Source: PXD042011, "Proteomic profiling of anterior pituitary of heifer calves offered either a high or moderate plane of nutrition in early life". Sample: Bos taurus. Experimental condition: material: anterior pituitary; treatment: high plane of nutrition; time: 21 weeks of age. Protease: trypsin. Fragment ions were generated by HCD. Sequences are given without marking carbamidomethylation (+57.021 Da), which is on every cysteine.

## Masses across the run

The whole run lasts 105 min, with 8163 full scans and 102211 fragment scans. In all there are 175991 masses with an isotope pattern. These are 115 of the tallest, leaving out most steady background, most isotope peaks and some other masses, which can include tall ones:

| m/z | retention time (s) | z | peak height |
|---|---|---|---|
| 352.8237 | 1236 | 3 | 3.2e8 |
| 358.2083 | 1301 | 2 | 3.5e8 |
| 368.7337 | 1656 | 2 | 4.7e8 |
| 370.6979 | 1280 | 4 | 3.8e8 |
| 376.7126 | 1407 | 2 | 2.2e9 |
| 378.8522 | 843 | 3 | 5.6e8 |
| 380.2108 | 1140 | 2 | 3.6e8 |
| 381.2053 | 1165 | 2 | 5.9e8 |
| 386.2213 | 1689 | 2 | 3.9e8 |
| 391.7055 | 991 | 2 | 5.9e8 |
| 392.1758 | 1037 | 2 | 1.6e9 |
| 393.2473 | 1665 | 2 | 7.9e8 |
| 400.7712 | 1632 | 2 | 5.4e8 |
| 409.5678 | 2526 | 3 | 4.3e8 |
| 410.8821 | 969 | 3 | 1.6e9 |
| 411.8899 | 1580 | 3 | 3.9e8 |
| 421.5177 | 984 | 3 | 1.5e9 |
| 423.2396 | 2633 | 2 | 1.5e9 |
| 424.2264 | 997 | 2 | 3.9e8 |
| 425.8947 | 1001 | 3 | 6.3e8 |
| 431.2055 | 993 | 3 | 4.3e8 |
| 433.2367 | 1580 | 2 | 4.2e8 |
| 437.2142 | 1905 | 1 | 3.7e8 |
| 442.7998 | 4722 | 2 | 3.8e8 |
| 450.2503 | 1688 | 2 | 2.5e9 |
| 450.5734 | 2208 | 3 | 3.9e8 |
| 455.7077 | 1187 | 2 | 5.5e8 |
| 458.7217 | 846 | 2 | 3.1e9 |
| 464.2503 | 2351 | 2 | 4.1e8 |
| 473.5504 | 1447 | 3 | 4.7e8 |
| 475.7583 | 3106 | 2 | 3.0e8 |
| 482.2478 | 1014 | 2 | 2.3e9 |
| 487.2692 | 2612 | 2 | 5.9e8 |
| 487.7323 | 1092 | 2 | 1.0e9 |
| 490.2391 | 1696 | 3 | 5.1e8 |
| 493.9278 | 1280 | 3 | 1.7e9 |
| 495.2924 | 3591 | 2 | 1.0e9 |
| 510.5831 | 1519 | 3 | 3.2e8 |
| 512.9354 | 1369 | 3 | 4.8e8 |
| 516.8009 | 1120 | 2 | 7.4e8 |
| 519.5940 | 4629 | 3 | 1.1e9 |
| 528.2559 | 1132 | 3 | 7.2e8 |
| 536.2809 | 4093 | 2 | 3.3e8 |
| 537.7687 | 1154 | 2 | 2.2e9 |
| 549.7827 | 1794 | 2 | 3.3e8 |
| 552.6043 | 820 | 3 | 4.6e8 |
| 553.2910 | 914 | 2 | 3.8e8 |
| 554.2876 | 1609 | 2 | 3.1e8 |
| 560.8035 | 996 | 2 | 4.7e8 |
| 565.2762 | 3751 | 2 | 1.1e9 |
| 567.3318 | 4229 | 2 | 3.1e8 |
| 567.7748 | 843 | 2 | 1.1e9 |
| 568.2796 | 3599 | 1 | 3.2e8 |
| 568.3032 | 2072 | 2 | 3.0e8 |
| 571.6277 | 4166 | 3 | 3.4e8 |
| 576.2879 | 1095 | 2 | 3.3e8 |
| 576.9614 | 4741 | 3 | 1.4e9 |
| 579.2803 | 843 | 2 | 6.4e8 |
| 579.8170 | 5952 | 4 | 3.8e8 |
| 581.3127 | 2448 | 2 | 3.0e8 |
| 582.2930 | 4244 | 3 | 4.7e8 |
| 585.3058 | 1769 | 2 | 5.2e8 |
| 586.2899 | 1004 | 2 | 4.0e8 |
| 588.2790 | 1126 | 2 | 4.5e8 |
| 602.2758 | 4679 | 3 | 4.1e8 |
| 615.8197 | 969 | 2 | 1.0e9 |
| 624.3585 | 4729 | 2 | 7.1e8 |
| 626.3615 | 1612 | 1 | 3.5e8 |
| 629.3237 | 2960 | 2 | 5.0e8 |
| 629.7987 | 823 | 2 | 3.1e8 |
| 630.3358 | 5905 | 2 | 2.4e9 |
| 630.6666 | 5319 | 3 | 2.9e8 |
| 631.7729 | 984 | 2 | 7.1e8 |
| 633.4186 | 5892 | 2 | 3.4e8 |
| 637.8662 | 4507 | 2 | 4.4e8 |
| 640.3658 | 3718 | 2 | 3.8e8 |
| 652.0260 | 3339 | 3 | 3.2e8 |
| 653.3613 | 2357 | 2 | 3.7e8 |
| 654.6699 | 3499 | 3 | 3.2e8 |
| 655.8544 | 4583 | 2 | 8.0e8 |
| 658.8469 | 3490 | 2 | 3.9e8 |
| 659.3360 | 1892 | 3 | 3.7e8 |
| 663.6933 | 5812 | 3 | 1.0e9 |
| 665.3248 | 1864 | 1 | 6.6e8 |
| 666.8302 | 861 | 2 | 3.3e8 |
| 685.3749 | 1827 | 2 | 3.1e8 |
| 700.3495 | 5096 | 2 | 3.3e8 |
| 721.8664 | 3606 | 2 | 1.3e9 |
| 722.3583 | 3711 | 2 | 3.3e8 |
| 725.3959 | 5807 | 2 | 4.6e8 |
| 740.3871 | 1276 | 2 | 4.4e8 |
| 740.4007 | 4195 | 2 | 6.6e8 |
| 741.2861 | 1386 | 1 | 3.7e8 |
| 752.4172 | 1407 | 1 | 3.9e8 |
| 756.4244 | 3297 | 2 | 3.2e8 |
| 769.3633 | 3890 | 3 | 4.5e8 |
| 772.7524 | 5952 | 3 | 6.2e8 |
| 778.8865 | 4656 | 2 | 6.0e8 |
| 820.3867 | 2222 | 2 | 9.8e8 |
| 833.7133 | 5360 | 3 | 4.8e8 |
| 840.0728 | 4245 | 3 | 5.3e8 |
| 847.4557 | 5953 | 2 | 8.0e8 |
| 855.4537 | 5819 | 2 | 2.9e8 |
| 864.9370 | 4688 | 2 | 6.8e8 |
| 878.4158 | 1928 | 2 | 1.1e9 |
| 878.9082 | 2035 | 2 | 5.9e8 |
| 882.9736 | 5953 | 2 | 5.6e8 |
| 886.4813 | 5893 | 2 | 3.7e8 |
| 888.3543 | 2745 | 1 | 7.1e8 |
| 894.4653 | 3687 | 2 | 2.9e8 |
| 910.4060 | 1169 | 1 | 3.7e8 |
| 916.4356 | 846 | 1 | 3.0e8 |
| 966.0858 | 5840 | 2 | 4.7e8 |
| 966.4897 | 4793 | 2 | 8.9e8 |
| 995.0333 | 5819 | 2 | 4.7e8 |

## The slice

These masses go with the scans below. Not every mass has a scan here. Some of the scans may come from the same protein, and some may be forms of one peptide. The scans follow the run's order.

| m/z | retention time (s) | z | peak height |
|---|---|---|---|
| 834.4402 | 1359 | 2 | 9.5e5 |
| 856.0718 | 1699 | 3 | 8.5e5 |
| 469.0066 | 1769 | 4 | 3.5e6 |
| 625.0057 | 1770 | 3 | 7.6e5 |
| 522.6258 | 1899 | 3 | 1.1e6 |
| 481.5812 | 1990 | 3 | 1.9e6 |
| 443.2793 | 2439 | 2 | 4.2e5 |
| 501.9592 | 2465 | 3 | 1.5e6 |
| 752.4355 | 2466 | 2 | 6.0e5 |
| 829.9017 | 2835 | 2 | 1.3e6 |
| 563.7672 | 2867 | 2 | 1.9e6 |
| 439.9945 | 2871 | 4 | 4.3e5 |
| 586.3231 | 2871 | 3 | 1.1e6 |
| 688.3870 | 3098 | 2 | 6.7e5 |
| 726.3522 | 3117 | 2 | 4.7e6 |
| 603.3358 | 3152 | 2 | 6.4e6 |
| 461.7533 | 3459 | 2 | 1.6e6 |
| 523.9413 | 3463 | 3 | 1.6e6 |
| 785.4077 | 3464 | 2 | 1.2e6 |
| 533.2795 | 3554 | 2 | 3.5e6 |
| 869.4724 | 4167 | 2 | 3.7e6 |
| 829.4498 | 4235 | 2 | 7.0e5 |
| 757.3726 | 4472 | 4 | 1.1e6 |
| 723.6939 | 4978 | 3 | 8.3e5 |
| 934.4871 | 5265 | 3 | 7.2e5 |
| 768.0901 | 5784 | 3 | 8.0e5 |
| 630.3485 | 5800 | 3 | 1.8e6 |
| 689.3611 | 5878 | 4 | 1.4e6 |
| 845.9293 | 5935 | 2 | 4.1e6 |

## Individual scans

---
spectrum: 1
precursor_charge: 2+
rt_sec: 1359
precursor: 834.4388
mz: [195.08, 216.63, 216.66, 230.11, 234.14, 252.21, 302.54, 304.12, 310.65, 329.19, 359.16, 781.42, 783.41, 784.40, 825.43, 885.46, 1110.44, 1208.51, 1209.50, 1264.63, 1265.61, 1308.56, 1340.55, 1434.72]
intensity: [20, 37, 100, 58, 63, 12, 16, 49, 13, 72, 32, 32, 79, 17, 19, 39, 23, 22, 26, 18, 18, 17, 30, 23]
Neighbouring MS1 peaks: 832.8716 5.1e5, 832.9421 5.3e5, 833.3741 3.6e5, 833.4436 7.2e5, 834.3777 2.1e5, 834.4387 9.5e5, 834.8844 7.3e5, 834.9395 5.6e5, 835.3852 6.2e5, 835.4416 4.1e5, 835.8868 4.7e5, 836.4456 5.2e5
Fragment matches:
* 234.14 = y2 +SK
* 885.46 = y9
* 783.41 = b7
* 1264.63 = b12
* 1434.72 = b14 +AV
* 825.43 = precursor-18^2+
* 359.16 = internal TADA
Ranked matches: {"ERGQQLAPPTADAVSK": 0.60}

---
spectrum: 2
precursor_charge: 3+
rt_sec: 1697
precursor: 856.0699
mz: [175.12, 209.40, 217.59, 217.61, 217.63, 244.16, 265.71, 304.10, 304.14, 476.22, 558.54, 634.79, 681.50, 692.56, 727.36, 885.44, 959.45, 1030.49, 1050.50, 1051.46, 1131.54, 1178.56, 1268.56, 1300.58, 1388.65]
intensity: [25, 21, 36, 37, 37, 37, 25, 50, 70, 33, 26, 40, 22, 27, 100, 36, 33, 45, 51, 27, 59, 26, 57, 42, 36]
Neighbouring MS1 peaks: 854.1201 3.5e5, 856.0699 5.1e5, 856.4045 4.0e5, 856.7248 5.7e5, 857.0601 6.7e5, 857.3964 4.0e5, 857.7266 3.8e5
Fragment matches:
* 244.16 = y2 +PK
* 959.45 = y9
* 1030.49 = y10 +A
* 1131.54 = y11 +T
* 1388.65 = y14 +GAE
* 476.22 = b8^2+
* 1050.50 = b9 +V
* 1178.56 = b10 +Q
Ranked matches: {"RDVHENEAVQGAETADTGLAEEPK": 0.90}

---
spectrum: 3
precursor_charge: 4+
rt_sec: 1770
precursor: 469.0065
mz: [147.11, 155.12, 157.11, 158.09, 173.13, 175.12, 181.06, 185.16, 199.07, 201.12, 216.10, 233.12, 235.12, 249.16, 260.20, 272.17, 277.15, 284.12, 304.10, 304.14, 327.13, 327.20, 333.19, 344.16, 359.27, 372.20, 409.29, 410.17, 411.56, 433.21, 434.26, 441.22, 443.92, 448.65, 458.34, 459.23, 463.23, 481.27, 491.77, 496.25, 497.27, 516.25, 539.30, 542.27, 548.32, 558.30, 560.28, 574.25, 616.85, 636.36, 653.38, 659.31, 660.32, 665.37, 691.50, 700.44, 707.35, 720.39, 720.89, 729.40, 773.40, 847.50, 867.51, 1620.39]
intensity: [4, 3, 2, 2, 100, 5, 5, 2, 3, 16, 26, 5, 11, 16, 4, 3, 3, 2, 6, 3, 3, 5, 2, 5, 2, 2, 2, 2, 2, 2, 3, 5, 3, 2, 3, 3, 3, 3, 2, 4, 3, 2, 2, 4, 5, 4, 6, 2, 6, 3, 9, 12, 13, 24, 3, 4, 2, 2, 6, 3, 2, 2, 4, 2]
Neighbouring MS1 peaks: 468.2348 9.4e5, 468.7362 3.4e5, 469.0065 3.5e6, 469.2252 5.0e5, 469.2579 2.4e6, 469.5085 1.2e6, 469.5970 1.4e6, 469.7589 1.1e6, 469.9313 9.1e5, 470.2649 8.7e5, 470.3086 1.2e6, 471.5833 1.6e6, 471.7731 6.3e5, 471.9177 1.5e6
Fragment matches:
* 175.12 = y1 +R
* 272.17 = y2 +P
* 653.38 = y6
* 327.20 = y6^2+
* 867.51 = y8 +LT
* 434.26 = y8^2+
* 491.77 = y9^2+ +D
* 548.32 = y10^2+ +L
* 616.85 = y11^2+ +H
* 411.56 = y11^3+
* 665.37 = y12^2+ +P
* 443.92 = y12^3+
* 729.40 = y13^2+ +Q
* 558.30 = y15^3+ +SQ
* 201.12 = b2 +TV
* 157.11 = y1-18
* 158.09 = y1-17
* 539.30 = y5-17
* 636.36 = y6-17
* 720.39 = y13-18^2+
* 720.89 = y13-17^2+
* 173.13 = a2
* 216.10 = internal SQ
* 235.12 = internal PH
* 344.16 = internal SQQ
* 463.23 = internal PHLD
Ranked matches: {"TVSQQPHLDLTPAGRPR": 0.99}
Likely also present: RTNSTFNQVVLK, 3+, precursor 469.60. Ions: y1 147.11, y2 260.20, y3 359.27, b3 372.20, y4 458.34, b4 459.23, b5 560.28, y6 700.44, b6 707.35, y7 847.50

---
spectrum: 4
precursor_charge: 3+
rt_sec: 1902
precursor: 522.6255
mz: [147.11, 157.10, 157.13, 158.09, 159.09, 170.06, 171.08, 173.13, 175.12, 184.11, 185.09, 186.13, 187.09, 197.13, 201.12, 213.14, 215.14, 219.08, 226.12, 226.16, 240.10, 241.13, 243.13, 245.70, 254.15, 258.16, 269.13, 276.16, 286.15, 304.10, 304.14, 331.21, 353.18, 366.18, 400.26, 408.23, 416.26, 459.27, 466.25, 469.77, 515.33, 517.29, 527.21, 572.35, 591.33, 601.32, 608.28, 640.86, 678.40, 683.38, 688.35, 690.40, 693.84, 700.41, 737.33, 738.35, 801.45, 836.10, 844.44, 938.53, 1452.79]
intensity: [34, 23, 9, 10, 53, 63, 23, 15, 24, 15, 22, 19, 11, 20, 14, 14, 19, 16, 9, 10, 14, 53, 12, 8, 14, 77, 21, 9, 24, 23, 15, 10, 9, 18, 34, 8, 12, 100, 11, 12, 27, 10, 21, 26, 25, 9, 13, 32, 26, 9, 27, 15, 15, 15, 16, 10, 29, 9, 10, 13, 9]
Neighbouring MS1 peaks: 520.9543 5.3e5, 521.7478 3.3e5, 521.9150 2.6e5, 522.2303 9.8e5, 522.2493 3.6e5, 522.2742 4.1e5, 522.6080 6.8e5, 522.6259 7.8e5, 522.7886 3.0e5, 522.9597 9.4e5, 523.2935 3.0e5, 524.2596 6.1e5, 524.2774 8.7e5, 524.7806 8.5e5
Fragment matches:
* 147.11 = y1 +K
* 400.26 = y4 +PGV
* 938.53 = y8
* 469.77 = y8^2+
* 591.33 = y11^2+ +TAA
* 640.86 = y12^2+ +V
* 690.40 = y13^2+ +V
* 286.15 = b2 +WV
* 258.16 = a2
* 254.15 = internal PGV
* 159.09 = imm. W
Ranked matches: {"WVVTAAHCIKPGVK": 0.99}

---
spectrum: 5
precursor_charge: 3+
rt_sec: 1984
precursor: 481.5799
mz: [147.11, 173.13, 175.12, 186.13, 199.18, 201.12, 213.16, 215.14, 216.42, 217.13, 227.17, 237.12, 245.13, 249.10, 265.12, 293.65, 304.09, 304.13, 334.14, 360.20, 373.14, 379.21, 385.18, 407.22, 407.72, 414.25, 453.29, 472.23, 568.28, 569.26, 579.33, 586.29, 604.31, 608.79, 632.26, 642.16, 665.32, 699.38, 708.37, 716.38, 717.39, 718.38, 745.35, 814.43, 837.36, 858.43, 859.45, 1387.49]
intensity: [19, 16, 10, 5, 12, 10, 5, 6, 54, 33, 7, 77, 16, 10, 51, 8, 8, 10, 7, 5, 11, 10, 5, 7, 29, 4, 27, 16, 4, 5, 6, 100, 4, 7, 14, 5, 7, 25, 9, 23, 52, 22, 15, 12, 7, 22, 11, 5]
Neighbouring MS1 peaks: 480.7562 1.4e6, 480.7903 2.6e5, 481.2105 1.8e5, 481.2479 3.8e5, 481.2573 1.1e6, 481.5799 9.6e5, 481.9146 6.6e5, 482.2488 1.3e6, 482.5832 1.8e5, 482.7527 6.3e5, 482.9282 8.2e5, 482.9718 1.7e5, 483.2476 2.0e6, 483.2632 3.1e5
Fragment matches:
* 147.11 = y1 +K
* 472.23 = y4 +HMG
* 632.26 = y5 +C
* 745.35 = y6 +I
* 858.43 = y7 +I
* 665.32 = y12^2+
* 201.12 = b2 +IS
* 186.13 = y2-18
* 173.13 = a2
Ranked matches: {"ISGNNVIICHMGK": 0.90}

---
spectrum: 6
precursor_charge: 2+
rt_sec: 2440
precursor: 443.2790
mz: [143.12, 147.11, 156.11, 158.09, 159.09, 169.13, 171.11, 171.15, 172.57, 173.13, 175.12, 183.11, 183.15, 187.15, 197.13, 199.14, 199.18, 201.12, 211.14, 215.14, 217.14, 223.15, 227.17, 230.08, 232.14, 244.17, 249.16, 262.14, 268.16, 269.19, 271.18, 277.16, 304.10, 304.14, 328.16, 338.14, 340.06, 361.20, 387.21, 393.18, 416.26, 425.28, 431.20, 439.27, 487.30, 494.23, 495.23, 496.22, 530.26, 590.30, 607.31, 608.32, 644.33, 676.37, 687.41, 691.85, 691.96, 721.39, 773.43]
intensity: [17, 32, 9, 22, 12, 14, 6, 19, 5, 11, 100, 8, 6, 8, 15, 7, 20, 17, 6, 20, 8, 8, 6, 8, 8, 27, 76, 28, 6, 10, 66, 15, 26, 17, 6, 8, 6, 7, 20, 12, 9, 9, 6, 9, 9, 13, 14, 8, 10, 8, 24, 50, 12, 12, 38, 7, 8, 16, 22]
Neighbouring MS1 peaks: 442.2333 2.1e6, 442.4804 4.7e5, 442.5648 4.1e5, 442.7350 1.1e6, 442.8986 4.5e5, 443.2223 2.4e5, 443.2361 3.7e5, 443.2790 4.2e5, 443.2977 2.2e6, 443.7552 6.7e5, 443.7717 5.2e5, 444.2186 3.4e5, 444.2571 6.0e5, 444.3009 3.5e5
Fragment matches:
* 175.12 = y1 +R
* 416.26 = y4 +AGL
* 487.30 = y5 +A
* 687.41 = y7 +SI
* 199.14 = b2 +VV
* 158.09 = y1-17
* 271.18 = y2-17
* 268.16 = b3-18
* 171.15 = a2
Ranked matches: {"VVSIAAGLR": 0.95}

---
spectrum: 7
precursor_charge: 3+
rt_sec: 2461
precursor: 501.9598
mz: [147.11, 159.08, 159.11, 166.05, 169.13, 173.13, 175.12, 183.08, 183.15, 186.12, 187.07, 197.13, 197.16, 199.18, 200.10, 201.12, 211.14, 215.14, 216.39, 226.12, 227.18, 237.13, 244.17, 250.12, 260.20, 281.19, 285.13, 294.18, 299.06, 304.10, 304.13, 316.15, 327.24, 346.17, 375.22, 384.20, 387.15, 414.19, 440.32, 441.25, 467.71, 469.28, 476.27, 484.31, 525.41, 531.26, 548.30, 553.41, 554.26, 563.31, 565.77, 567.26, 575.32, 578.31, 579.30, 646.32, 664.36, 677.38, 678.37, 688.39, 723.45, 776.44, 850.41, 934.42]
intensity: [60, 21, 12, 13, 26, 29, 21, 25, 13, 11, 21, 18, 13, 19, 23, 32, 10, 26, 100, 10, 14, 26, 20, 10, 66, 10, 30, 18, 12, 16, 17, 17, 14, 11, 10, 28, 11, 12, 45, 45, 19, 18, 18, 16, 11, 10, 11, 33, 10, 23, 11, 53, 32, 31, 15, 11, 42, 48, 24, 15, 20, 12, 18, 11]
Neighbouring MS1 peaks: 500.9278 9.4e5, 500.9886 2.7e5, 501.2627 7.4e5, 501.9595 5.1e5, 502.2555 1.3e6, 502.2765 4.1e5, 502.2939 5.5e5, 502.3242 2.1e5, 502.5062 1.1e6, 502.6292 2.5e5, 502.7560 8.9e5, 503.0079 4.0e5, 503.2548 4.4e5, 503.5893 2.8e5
Fragment matches:
* 147.11 = y1 +K
* 260.20 = y2 +L
* 375.22 = y3 +D
* 476.27 = y4 +T
* 563.31 = y5 +S
* 664.36 = y6 +T
* 850.41 = y8 +GE
* 688.39 = y13^2+
* 327.24 = b3 +KVV
* 440.32 = b4 +L
* 553.41 = b5 +L
* 211.14 = b2-17
* 525.41 = a5
Ranked matches: {"KVVLLTGETSTDLK": 0.99}

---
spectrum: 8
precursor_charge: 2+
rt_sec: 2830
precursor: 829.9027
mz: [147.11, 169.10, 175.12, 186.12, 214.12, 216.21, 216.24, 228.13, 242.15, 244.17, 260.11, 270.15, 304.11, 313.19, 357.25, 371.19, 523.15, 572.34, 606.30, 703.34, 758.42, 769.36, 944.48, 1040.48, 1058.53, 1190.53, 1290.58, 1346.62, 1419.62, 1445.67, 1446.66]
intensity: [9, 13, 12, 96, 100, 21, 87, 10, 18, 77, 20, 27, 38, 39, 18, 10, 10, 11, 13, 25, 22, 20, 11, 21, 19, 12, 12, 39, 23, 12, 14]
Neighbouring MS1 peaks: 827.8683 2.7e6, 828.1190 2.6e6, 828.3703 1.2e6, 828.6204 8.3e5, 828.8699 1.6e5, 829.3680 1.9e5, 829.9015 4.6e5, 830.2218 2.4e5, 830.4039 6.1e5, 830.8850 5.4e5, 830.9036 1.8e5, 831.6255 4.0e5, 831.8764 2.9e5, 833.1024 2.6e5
Fragment matches:
* 147.11 = y1 +K
* 244.17 = y2 +P
* 357.25 = y3 +L
* 572.34 = y5 +SQ
* 758.42 = y6 +W
* 944.48 = y8 +GE
* 1058.53 = y9 +N
* 1346.62 = y11 +CQ
* 1445.67 = y12 +V
* 214.12 = b2 +NV
* 313.19 = b3 +V
* 186.12 = a2
* 242.15 = internal QL
* 260.11 = internal VC
* 1446.66 = y12 isotope
Ranked matches: {"NVVCQNGEWSQLPK": 0.99}

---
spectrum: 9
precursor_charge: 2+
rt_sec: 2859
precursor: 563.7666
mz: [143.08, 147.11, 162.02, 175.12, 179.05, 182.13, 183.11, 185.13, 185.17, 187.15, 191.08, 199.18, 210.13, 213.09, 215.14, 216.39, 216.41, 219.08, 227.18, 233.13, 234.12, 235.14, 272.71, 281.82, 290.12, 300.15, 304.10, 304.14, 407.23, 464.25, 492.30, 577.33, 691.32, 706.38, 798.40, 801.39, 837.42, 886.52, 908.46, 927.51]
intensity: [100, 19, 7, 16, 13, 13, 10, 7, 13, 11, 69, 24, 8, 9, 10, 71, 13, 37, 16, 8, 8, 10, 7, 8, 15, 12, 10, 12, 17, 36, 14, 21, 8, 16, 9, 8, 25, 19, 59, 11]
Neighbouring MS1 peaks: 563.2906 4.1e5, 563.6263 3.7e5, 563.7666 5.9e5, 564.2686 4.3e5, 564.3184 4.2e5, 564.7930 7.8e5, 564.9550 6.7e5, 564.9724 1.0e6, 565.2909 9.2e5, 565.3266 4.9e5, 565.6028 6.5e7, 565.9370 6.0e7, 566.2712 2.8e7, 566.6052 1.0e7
Fragment matches:
* 147.11 = y1 +K
* 407.23 = y3 +PY
* 464.25 = y4 +G
* 577.33 = y5 +L
* 706.38 = y6 +E
* 837.42 = y7 +M
* 908.46 = y8 +A
* 219.08 = b2 +SM
* 290.12 = b3 +A
* 191.08 = a2
* 300.15 = internal ELG
Ranked matches: {"SMAMELGPYK": 0.99}

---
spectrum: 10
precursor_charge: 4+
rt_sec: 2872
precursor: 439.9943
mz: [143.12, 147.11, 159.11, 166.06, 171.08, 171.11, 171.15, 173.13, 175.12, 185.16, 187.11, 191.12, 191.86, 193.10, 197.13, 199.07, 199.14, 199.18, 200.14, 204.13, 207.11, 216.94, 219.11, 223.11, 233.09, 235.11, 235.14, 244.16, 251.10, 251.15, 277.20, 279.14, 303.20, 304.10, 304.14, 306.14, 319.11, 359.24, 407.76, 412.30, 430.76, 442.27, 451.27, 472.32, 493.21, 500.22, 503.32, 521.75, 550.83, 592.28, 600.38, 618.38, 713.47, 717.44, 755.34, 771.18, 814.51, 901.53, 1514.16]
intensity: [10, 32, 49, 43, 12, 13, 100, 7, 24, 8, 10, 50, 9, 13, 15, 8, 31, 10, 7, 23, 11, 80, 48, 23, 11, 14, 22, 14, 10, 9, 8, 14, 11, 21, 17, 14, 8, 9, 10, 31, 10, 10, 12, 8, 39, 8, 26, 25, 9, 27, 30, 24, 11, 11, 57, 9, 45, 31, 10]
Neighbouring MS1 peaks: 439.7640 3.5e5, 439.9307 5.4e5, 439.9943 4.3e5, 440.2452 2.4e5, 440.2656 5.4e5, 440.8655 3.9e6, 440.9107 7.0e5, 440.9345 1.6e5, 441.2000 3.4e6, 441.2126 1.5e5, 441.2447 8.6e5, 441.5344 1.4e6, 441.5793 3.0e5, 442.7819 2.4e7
Fragment matches:
* 147.11 = y1 +K
* 204.13 = y2 +G
* 303.20 = y3 +V
* 503.32 = y5 +SL
* 901.53 = y9
* 451.27 = y9^2+
* 521.75 = b9^2+
* 187.11 = y2-17
* 442.27 = y9-18^2+
Ranked matches: {"TRRDEPTGEVLSLVGK": 0.90}

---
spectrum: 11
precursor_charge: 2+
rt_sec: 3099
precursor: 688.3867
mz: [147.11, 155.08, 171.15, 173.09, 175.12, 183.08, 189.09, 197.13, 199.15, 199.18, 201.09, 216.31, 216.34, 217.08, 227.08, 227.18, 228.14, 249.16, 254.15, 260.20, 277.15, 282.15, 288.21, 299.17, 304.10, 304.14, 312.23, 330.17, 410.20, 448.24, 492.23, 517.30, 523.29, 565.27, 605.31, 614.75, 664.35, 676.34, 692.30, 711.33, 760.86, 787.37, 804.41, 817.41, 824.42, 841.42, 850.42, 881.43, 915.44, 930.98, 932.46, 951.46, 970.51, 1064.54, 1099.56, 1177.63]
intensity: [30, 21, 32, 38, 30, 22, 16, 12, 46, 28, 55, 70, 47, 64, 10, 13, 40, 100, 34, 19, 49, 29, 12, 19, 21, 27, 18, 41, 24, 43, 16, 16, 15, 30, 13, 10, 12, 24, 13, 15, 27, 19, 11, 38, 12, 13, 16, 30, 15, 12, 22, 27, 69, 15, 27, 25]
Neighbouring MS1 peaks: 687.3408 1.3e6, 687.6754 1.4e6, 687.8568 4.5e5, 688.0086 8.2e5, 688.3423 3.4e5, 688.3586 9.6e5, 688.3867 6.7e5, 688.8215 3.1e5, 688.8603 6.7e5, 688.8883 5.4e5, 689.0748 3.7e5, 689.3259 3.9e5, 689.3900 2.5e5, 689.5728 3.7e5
Against scan 7, the neutral mass is about 128.10 Da lighter. Recurring here: scan 7's y1, y2, y6 and y8. Moved by the same mass: scan 7's b3 to 199.15 (b2 here), b4 to 312.23 (b3 here).
Fragment matches:
* 147.11 = y1 +K
* 260.20 = y2 +L
* 664.35 = y6
* 850.42 = y8 +GE
* 951.46 = y9 +T
* 1064.54 = y10 +L
* 1177.63 = y11 +L
* 199.15 = b2 +VV
* 312.23 = b3 +L
* 171.15 = a2
Ranked matches: {"VVLLTGETSTDLK": 0.99}

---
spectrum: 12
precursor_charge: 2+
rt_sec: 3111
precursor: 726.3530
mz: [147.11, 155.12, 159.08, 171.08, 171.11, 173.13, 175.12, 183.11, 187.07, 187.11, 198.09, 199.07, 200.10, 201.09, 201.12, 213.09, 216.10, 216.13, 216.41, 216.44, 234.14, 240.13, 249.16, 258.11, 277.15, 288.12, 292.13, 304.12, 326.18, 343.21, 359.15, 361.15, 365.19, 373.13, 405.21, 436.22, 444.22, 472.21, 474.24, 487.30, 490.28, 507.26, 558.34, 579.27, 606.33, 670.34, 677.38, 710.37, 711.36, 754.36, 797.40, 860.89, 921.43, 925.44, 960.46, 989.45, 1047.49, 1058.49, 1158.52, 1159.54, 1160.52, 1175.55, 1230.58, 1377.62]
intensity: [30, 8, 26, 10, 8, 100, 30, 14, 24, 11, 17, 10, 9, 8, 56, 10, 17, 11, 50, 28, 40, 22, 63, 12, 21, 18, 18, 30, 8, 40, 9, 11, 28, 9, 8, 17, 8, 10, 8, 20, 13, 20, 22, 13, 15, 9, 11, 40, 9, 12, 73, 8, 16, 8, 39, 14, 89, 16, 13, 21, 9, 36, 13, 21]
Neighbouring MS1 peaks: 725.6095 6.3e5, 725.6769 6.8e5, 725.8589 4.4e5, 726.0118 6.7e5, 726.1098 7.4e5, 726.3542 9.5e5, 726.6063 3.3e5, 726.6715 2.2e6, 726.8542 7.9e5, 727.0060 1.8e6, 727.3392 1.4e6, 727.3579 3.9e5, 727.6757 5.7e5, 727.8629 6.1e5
Fragment matches:
* 175.12 = y1 +R
* 343.21 = y3 +PA
* 490.28 = y4 +F
* 710.37 = y6 +GY
* 797.40 = y7 +S
* 960.46 = y8 +Y
* 1047.49 = y9 +S
* 1175.55 = y10 +Q
* 277.15 = b2 +LY
* 405.21 = b3 +Q
* 326.18 = y3-17
* 1158.52 = y10-17
* 579.27 = y10-18^2+
* 474.24 = b4-18
* 249.16 = a2
Ranked matches: {"LYQSYSGYFPAR": 0.99}

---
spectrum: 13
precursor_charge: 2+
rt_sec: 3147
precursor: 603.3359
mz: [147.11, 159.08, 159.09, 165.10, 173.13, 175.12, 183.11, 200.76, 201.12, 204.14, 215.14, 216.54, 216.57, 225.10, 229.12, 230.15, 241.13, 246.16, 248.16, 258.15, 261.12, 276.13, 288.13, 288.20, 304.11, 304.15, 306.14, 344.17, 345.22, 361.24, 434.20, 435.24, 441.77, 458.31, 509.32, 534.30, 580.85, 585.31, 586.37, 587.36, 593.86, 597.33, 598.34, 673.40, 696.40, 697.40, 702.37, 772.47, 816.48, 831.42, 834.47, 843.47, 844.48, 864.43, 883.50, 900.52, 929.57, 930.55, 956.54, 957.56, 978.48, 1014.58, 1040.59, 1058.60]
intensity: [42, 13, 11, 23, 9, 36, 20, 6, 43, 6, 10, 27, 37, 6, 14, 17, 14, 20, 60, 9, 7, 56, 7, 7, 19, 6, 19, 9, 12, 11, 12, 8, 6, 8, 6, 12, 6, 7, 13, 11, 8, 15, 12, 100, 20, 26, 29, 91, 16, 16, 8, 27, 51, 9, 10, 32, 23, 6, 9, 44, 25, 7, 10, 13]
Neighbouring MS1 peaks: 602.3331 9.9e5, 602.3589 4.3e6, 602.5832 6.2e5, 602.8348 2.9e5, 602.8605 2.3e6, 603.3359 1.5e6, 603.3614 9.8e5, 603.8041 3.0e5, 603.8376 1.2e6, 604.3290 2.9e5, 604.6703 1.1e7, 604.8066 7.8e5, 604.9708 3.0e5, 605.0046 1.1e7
Fragment matches:
* 175.12 = y1 +R
* 246.16 = y2 +A
* 345.22 = y3 +V
* 458.31 = y4 +I
* 586.37 = y5 +Q
* 673.40 = y6 +S
* 772.47 = y7 +V
* 900.52 = y8 +Q
* 159.08 = b2 +SA
* 306.14 = b3 +F
* 434.20 = b4 +Q
* 883.50 = y8-17
* 288.13 = b3-18
Ranked matches: {"SAFQVSQIVAR": 0.99}

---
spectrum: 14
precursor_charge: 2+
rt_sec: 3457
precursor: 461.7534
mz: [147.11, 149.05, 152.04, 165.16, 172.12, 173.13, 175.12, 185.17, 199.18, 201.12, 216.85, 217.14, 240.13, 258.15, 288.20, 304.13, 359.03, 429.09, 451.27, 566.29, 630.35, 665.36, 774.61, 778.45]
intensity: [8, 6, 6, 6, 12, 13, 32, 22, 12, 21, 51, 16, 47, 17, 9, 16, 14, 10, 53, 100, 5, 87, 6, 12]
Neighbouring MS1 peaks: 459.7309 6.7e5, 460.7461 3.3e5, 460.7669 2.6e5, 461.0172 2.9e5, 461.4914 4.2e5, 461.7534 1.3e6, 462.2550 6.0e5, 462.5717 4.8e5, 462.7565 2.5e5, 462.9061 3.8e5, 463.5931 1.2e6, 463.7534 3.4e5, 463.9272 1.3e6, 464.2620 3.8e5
Fragment matches:
* 175.12 = y1 +R
* 288.20 = y2 +L
* 451.27 = y3 +Y
* 566.29 = y4 +D
* 665.36 = y5 +V
* 778.45 = y6 +L
* 258.15 = b3 +GSL
* 240.13 = b3-18
* 173.13 = internal SL-28
* 201.12 = internal SL
Ranked matches: {"GSLVDYLR": 0.99}

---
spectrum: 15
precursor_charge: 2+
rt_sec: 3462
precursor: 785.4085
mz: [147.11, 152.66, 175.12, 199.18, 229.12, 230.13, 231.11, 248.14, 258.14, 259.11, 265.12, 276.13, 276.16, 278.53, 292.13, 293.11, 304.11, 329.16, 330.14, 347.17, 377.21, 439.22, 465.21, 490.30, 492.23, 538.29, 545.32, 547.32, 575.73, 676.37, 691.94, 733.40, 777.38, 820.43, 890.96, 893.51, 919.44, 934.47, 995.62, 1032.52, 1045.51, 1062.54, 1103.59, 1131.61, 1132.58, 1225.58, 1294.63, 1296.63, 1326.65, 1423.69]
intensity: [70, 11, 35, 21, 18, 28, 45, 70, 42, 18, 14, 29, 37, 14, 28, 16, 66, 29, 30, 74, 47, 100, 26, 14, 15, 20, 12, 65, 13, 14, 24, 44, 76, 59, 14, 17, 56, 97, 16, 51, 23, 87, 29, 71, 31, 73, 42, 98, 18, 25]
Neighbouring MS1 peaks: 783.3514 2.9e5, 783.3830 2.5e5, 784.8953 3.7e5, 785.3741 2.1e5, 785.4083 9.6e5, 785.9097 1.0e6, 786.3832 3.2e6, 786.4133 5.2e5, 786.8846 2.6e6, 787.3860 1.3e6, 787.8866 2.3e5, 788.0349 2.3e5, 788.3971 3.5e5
Fragment matches:
* 147.11 = y1 +K
* 439.22 = y3 +YE
* 538.29 = y4 +V
* 545.32 = b4
* 676.37 = b5 +M
* 919.44 = b7 +NE
* 1032.52 = b8 +I
* 1131.61 = b9 +V
* 1423.69 = b11 +YE
* 258.14 = y2-18
* 1103.59 = a9
Ranked matches: {"RFQIMNEIVYEK": 0.99}
Likely also present: QFAYQNSWGLTTR, 2+, precursor 786.38. Ions: y1 175.12, b3 347.17, y3 377.21, y4 490.30, y5 547.32, y6 733.40, y7 820.43, y8 934.47, y9 1062.54, y11 1296.63

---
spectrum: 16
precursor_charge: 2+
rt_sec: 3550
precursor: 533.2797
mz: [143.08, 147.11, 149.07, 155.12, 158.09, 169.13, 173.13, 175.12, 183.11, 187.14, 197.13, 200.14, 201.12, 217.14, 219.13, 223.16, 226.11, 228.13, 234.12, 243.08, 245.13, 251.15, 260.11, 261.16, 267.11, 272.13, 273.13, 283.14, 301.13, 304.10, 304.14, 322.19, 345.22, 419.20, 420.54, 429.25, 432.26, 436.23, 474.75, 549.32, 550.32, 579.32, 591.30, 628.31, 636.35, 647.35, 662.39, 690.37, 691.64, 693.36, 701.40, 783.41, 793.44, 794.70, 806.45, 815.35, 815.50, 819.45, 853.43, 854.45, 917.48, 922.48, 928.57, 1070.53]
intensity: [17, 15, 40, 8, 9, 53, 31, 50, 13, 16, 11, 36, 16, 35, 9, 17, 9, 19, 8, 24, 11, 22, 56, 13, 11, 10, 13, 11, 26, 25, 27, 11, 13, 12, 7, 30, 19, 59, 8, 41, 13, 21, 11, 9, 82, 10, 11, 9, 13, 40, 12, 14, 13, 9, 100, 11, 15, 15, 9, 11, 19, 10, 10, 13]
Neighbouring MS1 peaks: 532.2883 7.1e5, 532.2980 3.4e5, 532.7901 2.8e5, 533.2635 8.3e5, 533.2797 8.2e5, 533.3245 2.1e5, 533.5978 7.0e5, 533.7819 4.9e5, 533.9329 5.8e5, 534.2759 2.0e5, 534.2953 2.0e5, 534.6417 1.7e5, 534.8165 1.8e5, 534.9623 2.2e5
Fragment matches:
* 175.12 = y1 +R
* 345.22 = y3 +GL
* 432.26 = y4 +S
* 579.32 = y5 +F
* 693.36 = y6 +N
* 806.45 = y7 +L
* 260.11 = b2 +MQ
* 158.09 = y1-17
* 917.48 = y8-17
* 243.08 = b2-17
Ranked matches: {"MQLNFSGLR": 0.99}
Likely also present: NLYHSEAFSINFR, 3+, precursor 533.26. Ions: b2 228.13, y2 322.19, y3 436.23, y5 636.35, y6 783.41, y7 854.45, y9 1070.53

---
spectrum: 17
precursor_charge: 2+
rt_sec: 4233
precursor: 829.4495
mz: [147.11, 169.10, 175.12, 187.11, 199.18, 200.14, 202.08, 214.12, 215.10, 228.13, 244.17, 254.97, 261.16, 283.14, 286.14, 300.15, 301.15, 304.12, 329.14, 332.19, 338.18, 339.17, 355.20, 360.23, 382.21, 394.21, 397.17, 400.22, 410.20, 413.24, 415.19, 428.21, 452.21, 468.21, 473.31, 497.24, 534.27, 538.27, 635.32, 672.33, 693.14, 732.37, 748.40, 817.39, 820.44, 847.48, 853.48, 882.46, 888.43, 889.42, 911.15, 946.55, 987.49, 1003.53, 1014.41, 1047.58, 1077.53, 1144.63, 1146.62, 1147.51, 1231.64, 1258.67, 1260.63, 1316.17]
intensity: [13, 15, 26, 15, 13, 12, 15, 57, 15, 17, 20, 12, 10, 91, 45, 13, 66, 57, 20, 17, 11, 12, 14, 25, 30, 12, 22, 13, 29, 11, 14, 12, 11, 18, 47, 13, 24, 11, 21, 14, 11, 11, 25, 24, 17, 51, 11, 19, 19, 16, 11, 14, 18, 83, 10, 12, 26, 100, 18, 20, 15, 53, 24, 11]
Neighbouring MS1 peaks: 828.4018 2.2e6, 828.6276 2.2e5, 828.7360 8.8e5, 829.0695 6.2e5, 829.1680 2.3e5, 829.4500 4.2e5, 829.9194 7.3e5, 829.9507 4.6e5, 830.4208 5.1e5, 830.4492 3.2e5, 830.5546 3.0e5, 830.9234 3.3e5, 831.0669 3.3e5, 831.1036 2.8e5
Fragment matches:
* 147.11 = y1 +K
* 332.19 = y3 +GQ
* 534.27 = y5 +AM
* 635.32 = y6 +T
* 748.40 = y7 +L
* 847.48 = y8 +V
* 946.55 = y9 +V
* 1047.58 = y10 +T
* 1144.63 = y11 +P
* 1258.67 = y12 +N
* 214.12 = b2 +VN
* 301.15 = b3 +S
* 400.22 = b4 +V
* 283.14 = b3-18
* 382.21 = b4-18
* 497.24 = b5-17
* 820.44 = precursor-18^2+
* 169.10 = internal SV-18
* 187.11 = internal SV
* 202.08 = internal NS
* 415.19 = internal NSVN
Ranked matches: {"VNSVNPTVVLTAMGQK": 0.99}

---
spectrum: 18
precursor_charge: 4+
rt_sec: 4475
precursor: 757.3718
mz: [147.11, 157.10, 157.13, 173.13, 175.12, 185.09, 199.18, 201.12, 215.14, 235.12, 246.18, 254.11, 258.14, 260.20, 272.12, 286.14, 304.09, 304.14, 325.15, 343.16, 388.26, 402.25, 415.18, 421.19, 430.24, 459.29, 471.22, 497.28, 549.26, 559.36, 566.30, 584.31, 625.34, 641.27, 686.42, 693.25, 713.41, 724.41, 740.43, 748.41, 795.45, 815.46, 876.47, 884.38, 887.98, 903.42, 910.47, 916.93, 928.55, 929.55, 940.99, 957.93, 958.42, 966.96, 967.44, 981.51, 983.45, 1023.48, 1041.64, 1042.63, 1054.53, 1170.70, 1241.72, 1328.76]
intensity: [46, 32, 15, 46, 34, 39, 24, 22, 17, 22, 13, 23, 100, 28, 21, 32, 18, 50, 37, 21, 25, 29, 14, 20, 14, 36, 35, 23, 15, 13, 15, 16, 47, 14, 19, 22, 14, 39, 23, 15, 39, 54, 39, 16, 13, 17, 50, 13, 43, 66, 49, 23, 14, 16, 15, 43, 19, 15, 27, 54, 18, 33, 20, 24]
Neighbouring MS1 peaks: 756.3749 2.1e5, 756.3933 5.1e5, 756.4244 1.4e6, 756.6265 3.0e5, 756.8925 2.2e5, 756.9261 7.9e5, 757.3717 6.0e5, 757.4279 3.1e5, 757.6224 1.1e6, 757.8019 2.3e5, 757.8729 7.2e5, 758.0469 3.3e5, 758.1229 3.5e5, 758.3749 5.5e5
Fragment matches:
* 147.11 = y1 +K
* 246.18 = y2 +V
* 497.28 = y4 +NH
* 625.34 = y5 +Q
* 724.41 = y6 +V
* 795.45 = y7 +A
* 910.47 = y8 +D
* 981.51 = y9 +A
* 421.19 = b4
* 641.27 = b6 +YG
* 884.38 = b8 +WG
* 983.45 = b9 +V
* 1023.48 = b19^2+
* 957.93 = b18-18^2+
* 958.42 = b18-17^2+
* 286.14 = internal DAV
Ranked matches: {"DAPHYGWGVAQAPHSWATLADAVQNHVK": 0.90}
Likely also present: SPSAQLLEQVAQLK, 2+, precursor 756.43. Ions: b2 185.09, y2 260.20, b3 272.12, b4 343.16, y3 388.26, y4 459.29, b5 471.22, y6 686.42, y7 815.46, y8 928.55, y9 1041.64

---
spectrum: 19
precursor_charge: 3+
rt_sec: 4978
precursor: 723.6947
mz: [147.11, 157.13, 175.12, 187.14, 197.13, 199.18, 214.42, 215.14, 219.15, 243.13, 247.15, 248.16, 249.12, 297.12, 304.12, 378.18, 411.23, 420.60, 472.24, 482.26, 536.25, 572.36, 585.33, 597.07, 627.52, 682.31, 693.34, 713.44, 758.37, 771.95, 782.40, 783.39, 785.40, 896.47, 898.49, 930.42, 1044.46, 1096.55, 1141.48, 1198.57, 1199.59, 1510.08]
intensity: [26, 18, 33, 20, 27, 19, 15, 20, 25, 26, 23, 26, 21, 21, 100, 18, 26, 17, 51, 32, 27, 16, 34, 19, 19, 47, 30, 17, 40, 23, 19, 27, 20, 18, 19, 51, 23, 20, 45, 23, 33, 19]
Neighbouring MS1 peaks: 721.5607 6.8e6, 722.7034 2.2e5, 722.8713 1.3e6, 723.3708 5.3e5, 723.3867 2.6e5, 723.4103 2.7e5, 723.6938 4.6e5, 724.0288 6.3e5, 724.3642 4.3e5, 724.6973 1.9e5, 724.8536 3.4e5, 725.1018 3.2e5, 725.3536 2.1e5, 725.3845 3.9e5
Fragment matches:
* 147.11 = y1 +K
* 248.16 = y2 +T
* 411.23 = y3 +Y
* 482.26 = y4 +A
* 758.37 = y6 +FE
* 930.42 = y8 +GD
* 1044.46 = y9 +N
* 215.14 = b2 +IT
* 472.24 = b4 +EQ
* 585.33 = b5 +L
* 898.49 = b8 +IEA
* 1141.48 = y10-17
* 197.13 = b2-18
* 187.14 = a2
Ranked matches: {"ITEQLIEAINNGDFEAYTK": 0.99}

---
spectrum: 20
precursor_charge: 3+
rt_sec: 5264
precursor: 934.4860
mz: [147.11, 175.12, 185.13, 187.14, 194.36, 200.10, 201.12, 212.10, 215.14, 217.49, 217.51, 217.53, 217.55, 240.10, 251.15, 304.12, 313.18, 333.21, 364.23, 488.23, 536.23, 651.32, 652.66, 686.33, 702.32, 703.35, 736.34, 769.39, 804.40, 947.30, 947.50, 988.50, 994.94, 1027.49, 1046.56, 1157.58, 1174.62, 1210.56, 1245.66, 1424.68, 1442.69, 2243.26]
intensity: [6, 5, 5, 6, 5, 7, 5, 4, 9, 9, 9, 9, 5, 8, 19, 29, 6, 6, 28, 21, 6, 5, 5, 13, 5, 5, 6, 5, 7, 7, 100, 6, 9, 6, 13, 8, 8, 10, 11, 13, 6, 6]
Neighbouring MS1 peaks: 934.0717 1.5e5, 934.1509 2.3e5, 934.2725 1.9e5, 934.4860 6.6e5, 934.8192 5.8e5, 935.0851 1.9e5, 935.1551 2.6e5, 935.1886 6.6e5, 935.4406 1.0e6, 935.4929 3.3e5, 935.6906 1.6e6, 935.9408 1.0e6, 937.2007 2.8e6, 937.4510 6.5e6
Fragment matches:
* 147.11 = y1 +K
* 333.21 = y3 +SV
* 947.50 = y9
* 1046.56 = y10 +V
* 1174.62 = y11 +Q
* 1245.66 = y12 +A
* 251.15 = b2 +LH
* 364.23 = b3 +I
* 1442.69 = b12
* 215.14 = y4-17^2+
* 1210.56 = b10-18
* 1424.68 = b12-18
* 769.39 = b13-18^2+
* 185.13 = internal IA
* 200.10 = internal AQ
* 201.12 = internal SL
* 313.18 = internal IAQ
Ranked matches: {"LHIPWSYEDSLTIAQVPSSTEISVK isolated at M+1": 0.90}

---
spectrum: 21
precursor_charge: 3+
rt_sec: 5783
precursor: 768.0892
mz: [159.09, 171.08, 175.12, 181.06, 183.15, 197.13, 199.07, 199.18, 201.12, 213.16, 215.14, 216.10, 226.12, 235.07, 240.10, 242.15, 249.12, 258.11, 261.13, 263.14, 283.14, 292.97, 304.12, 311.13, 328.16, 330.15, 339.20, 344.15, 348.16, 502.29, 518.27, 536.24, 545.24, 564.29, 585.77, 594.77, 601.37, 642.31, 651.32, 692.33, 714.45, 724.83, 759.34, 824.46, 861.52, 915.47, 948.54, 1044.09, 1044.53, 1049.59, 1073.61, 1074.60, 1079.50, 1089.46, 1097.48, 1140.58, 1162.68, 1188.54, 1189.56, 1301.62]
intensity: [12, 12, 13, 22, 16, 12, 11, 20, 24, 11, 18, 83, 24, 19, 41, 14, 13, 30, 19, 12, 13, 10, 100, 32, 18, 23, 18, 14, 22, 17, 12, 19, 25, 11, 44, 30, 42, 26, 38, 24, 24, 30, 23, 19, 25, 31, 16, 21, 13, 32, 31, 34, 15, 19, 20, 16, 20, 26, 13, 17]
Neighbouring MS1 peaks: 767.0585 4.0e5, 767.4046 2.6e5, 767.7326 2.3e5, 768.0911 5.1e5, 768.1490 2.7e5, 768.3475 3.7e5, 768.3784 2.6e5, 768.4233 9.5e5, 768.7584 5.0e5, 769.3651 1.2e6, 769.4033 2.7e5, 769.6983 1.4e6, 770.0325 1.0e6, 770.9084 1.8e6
Fragment matches:
* 502.29 = y4
* 601.37 = y5 +V
* 714.45 = y6 +I
* 861.52 = y7 +F
* 948.54 = y8 +S
* 1049.59 = y9 +T
* 1162.68 = y10 +L
* 1044.09 = y18^2+
* 216.10 = b2 +SQ
* 915.47 = b8
* 1140.58 = b10 +PQ
* 199.07 = b2-17
* 339.20 = internal LPQ
Ranked matches: {"SQFEGRPLPQLTSFIVNQLK": 0.90}

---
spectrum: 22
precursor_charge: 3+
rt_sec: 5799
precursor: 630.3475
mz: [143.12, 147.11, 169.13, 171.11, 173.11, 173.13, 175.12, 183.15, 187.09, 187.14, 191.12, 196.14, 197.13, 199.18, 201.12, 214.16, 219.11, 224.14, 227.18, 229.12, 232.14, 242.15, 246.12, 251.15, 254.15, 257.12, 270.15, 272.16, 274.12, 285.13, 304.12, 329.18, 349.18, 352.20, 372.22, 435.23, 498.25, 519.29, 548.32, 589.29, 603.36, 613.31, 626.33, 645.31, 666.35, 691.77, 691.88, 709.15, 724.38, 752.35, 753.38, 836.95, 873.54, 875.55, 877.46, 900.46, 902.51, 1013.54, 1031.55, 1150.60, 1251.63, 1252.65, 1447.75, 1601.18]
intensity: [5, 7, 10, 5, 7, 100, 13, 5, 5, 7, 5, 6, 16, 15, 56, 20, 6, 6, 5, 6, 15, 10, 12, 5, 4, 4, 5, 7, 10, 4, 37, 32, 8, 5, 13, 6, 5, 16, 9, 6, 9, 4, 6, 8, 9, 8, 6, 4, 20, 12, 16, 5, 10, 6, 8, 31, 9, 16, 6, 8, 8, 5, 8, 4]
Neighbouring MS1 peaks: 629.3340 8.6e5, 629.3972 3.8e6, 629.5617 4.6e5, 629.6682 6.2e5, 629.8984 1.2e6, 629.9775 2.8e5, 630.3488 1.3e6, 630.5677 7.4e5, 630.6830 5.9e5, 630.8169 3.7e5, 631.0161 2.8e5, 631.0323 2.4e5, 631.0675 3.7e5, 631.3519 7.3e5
Fragment matches:
* 175.12 = y1 +R
* 349.18 = y3 +SS
* 519.29 = y5 +GL
* 666.35 = y6 +F
* 753.38 = y7 +S
* 900.46 = y8 +F
* 1013.54 = y9 +L
* 1150.60 = y10 +H
* 1251.63 = y11 +T
* 626.33 = y11^2+
* 1447.75 = y13 +PV
* 724.38 = y13^2+
* 201.12 = b2 +SI
* 329.18 = b3 +Q
* 173.13 = a2
* 143.12 = internal GL-28
* 169.13 = internal PV-28
* 171.11 = internal GL
* 197.13 = internal PV
* 214.16 = internal IQ-28
* 242.15 = internal IQ
* 251.15 = internal HL
* 435.23 = internal PVTH
* 548.32 = internal PVTHL
Ranked matches: {"SIQLPVTHLFSFGLSSR": 0.99}

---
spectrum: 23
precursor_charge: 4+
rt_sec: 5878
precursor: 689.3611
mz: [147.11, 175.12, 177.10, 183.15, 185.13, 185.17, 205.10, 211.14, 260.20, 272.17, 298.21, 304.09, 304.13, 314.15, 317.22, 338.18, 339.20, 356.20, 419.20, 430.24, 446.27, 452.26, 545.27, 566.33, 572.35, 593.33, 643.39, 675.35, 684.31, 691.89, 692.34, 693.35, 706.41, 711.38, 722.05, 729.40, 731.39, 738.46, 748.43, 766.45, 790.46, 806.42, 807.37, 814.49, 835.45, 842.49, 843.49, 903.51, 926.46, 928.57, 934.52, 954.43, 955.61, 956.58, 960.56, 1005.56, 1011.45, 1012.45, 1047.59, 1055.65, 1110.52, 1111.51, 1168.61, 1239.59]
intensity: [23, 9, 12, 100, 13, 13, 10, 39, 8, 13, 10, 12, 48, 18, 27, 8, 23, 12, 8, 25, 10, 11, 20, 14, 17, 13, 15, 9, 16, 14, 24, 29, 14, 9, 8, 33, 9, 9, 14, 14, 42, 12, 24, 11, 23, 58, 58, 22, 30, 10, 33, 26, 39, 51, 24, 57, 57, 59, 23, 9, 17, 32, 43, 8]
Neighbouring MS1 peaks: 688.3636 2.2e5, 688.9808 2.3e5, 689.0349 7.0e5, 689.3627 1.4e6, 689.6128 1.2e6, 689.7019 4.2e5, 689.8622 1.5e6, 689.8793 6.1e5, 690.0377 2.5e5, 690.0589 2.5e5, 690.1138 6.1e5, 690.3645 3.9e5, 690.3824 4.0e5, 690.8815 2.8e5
Fragment matches:
* 147.11 = y1 +K
* 260.20 = y2 +L
* 317.22 = y3 +G
* 446.27 = y4 +E
* 593.33 = y5 +F
* 706.41 = y6 +L
* 835.45 = y7 +E
* 934.52 = y8 +V
* 1005.56 = y9 +A
* 1168.61 = y10 +Y
* 926.46 = y17^2+
* 211.14 = b2 +PL
* 339.20 = b3 +Q
* 566.33 = b5 +NL
* 766.45 = b7 +SL
* 903.51 = b8 +H
* 452.26 = b8^2+
* 748.43 = b7-18
* 1239.59 = b23-17^2+
* 183.15 = a2
* 338.18 = internal SLH
Ranked matches: {"PLQNLSLHPGSSAFHYAVELFEGLK": 0.99}

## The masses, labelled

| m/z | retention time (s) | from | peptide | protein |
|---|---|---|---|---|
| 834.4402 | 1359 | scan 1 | ERGQQLAPPTADAVSK (uncertain) | NDUFV3, if the peptide is right |
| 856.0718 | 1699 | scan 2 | RDVHENEAVQGAETADTGLAEEPK | FAM114A1 |
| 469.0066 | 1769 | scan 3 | TVSQQPHLDLTPAGRPR | NDUFV3 |
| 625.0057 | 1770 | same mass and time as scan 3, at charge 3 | TVSQQPHLDLTPAGRPR | NDUFV3 |
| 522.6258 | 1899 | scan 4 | WVVTAAHCIKPGVK | F9 |
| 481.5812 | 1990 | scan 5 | ISGNNVIICHMGK | LOC790886 protein (A6QPD4) |
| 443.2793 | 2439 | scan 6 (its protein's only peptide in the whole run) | VVSIAAGLR | SERGEF (rests on one peptide) |
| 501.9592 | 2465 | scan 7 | KVVLLTGETSTDLK | SNRNP200 |
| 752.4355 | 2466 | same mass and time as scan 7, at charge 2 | KVVLLTGETSTDLK | SNRNP200 |
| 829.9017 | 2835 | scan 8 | NVVCQNGEWSQLPK | LOC790886 protein (A6QPD4) |
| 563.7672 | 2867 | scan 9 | SMAMELGPYK | Uncharacterized protein (G3N1E7) |
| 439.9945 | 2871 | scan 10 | TRRDEPTGEVLSLVGK | SNRNP200 |
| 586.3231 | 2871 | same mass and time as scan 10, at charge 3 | TRRDEPTGEVLSLVGK | SNRNP200 |
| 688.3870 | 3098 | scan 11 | VVLLTGETSTDLK | SNRNP200 |
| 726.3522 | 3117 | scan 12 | LYQSYSGYFPAR | LOC790886 protein (A6QPD4) |
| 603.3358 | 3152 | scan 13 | SAFQVSQIVAR | Uncharacterized protein (G3N1E7) |
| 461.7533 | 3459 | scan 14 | GSLVDYLR | CSK |
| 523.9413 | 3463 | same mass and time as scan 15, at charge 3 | RFQIMNEIVYEK | SNRNP200 |
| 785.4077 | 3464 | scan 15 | RFQIMNEIVYEK | SNRNP200 |
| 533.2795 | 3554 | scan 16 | MQLNFSGLR | Uncharacterized protein (G3N1E7) |
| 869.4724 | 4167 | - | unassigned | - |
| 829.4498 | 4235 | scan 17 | VNSVNPTVVLTAMGQK | Uncharacterized protein (G3N1E7) |
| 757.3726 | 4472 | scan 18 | DAPHYGWGVAQAPHSWATLADAVQNHVK | TXNRD2 |
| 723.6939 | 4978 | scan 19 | ITEQLIEAINNGDFEAYTK | a variant or close relative of CAMK2D |
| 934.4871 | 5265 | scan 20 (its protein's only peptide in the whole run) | LHIPWSYEDSLTIAQVPSSTEISVK isolated at M+1 | PGAP1 (rests on one peptide) |
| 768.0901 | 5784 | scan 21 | SQFEGRPLPQLTSFIVNQLK | PDZD8 |
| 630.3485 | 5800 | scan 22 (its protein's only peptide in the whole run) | SIQLPVTHLFSFGLSSR | PGAP1 (rests on one peptide) |
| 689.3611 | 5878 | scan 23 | PLQNLSLHPGSSAFHYAVELFEGLK | BCAT1 |
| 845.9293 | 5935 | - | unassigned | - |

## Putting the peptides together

- Scans 5, 8 and 12: 3 peptides of LOC790886 protein (LOC790886, A6QPD4). These scans cover residues 33-44, 191-203 and 315-328 of its 395 residues.
- Scans 7, 10, 11 and 15: 4 peptides of U5 small nuclear ribonucleoprotein 200 kDa helicase (SNRNP200, E1BH78). These scans cover residues 31-46, 700-711 and 1404-1417 of its 2136 residues.
- Scans 9, 13, 16 and 17: 4 peptides of Uncharacterized protein (LOC782391, G3N1E7). These scans cover residues 1-9, 110-120, 162-171 and 174-189 of its 244 residues.
- Scans 20 and 22: 2 peptides of GPI inositol-deacylase (PGAP1, A0AAA9TUT1). These scans cover residues 464-480 and 526-550 of its 922 residues.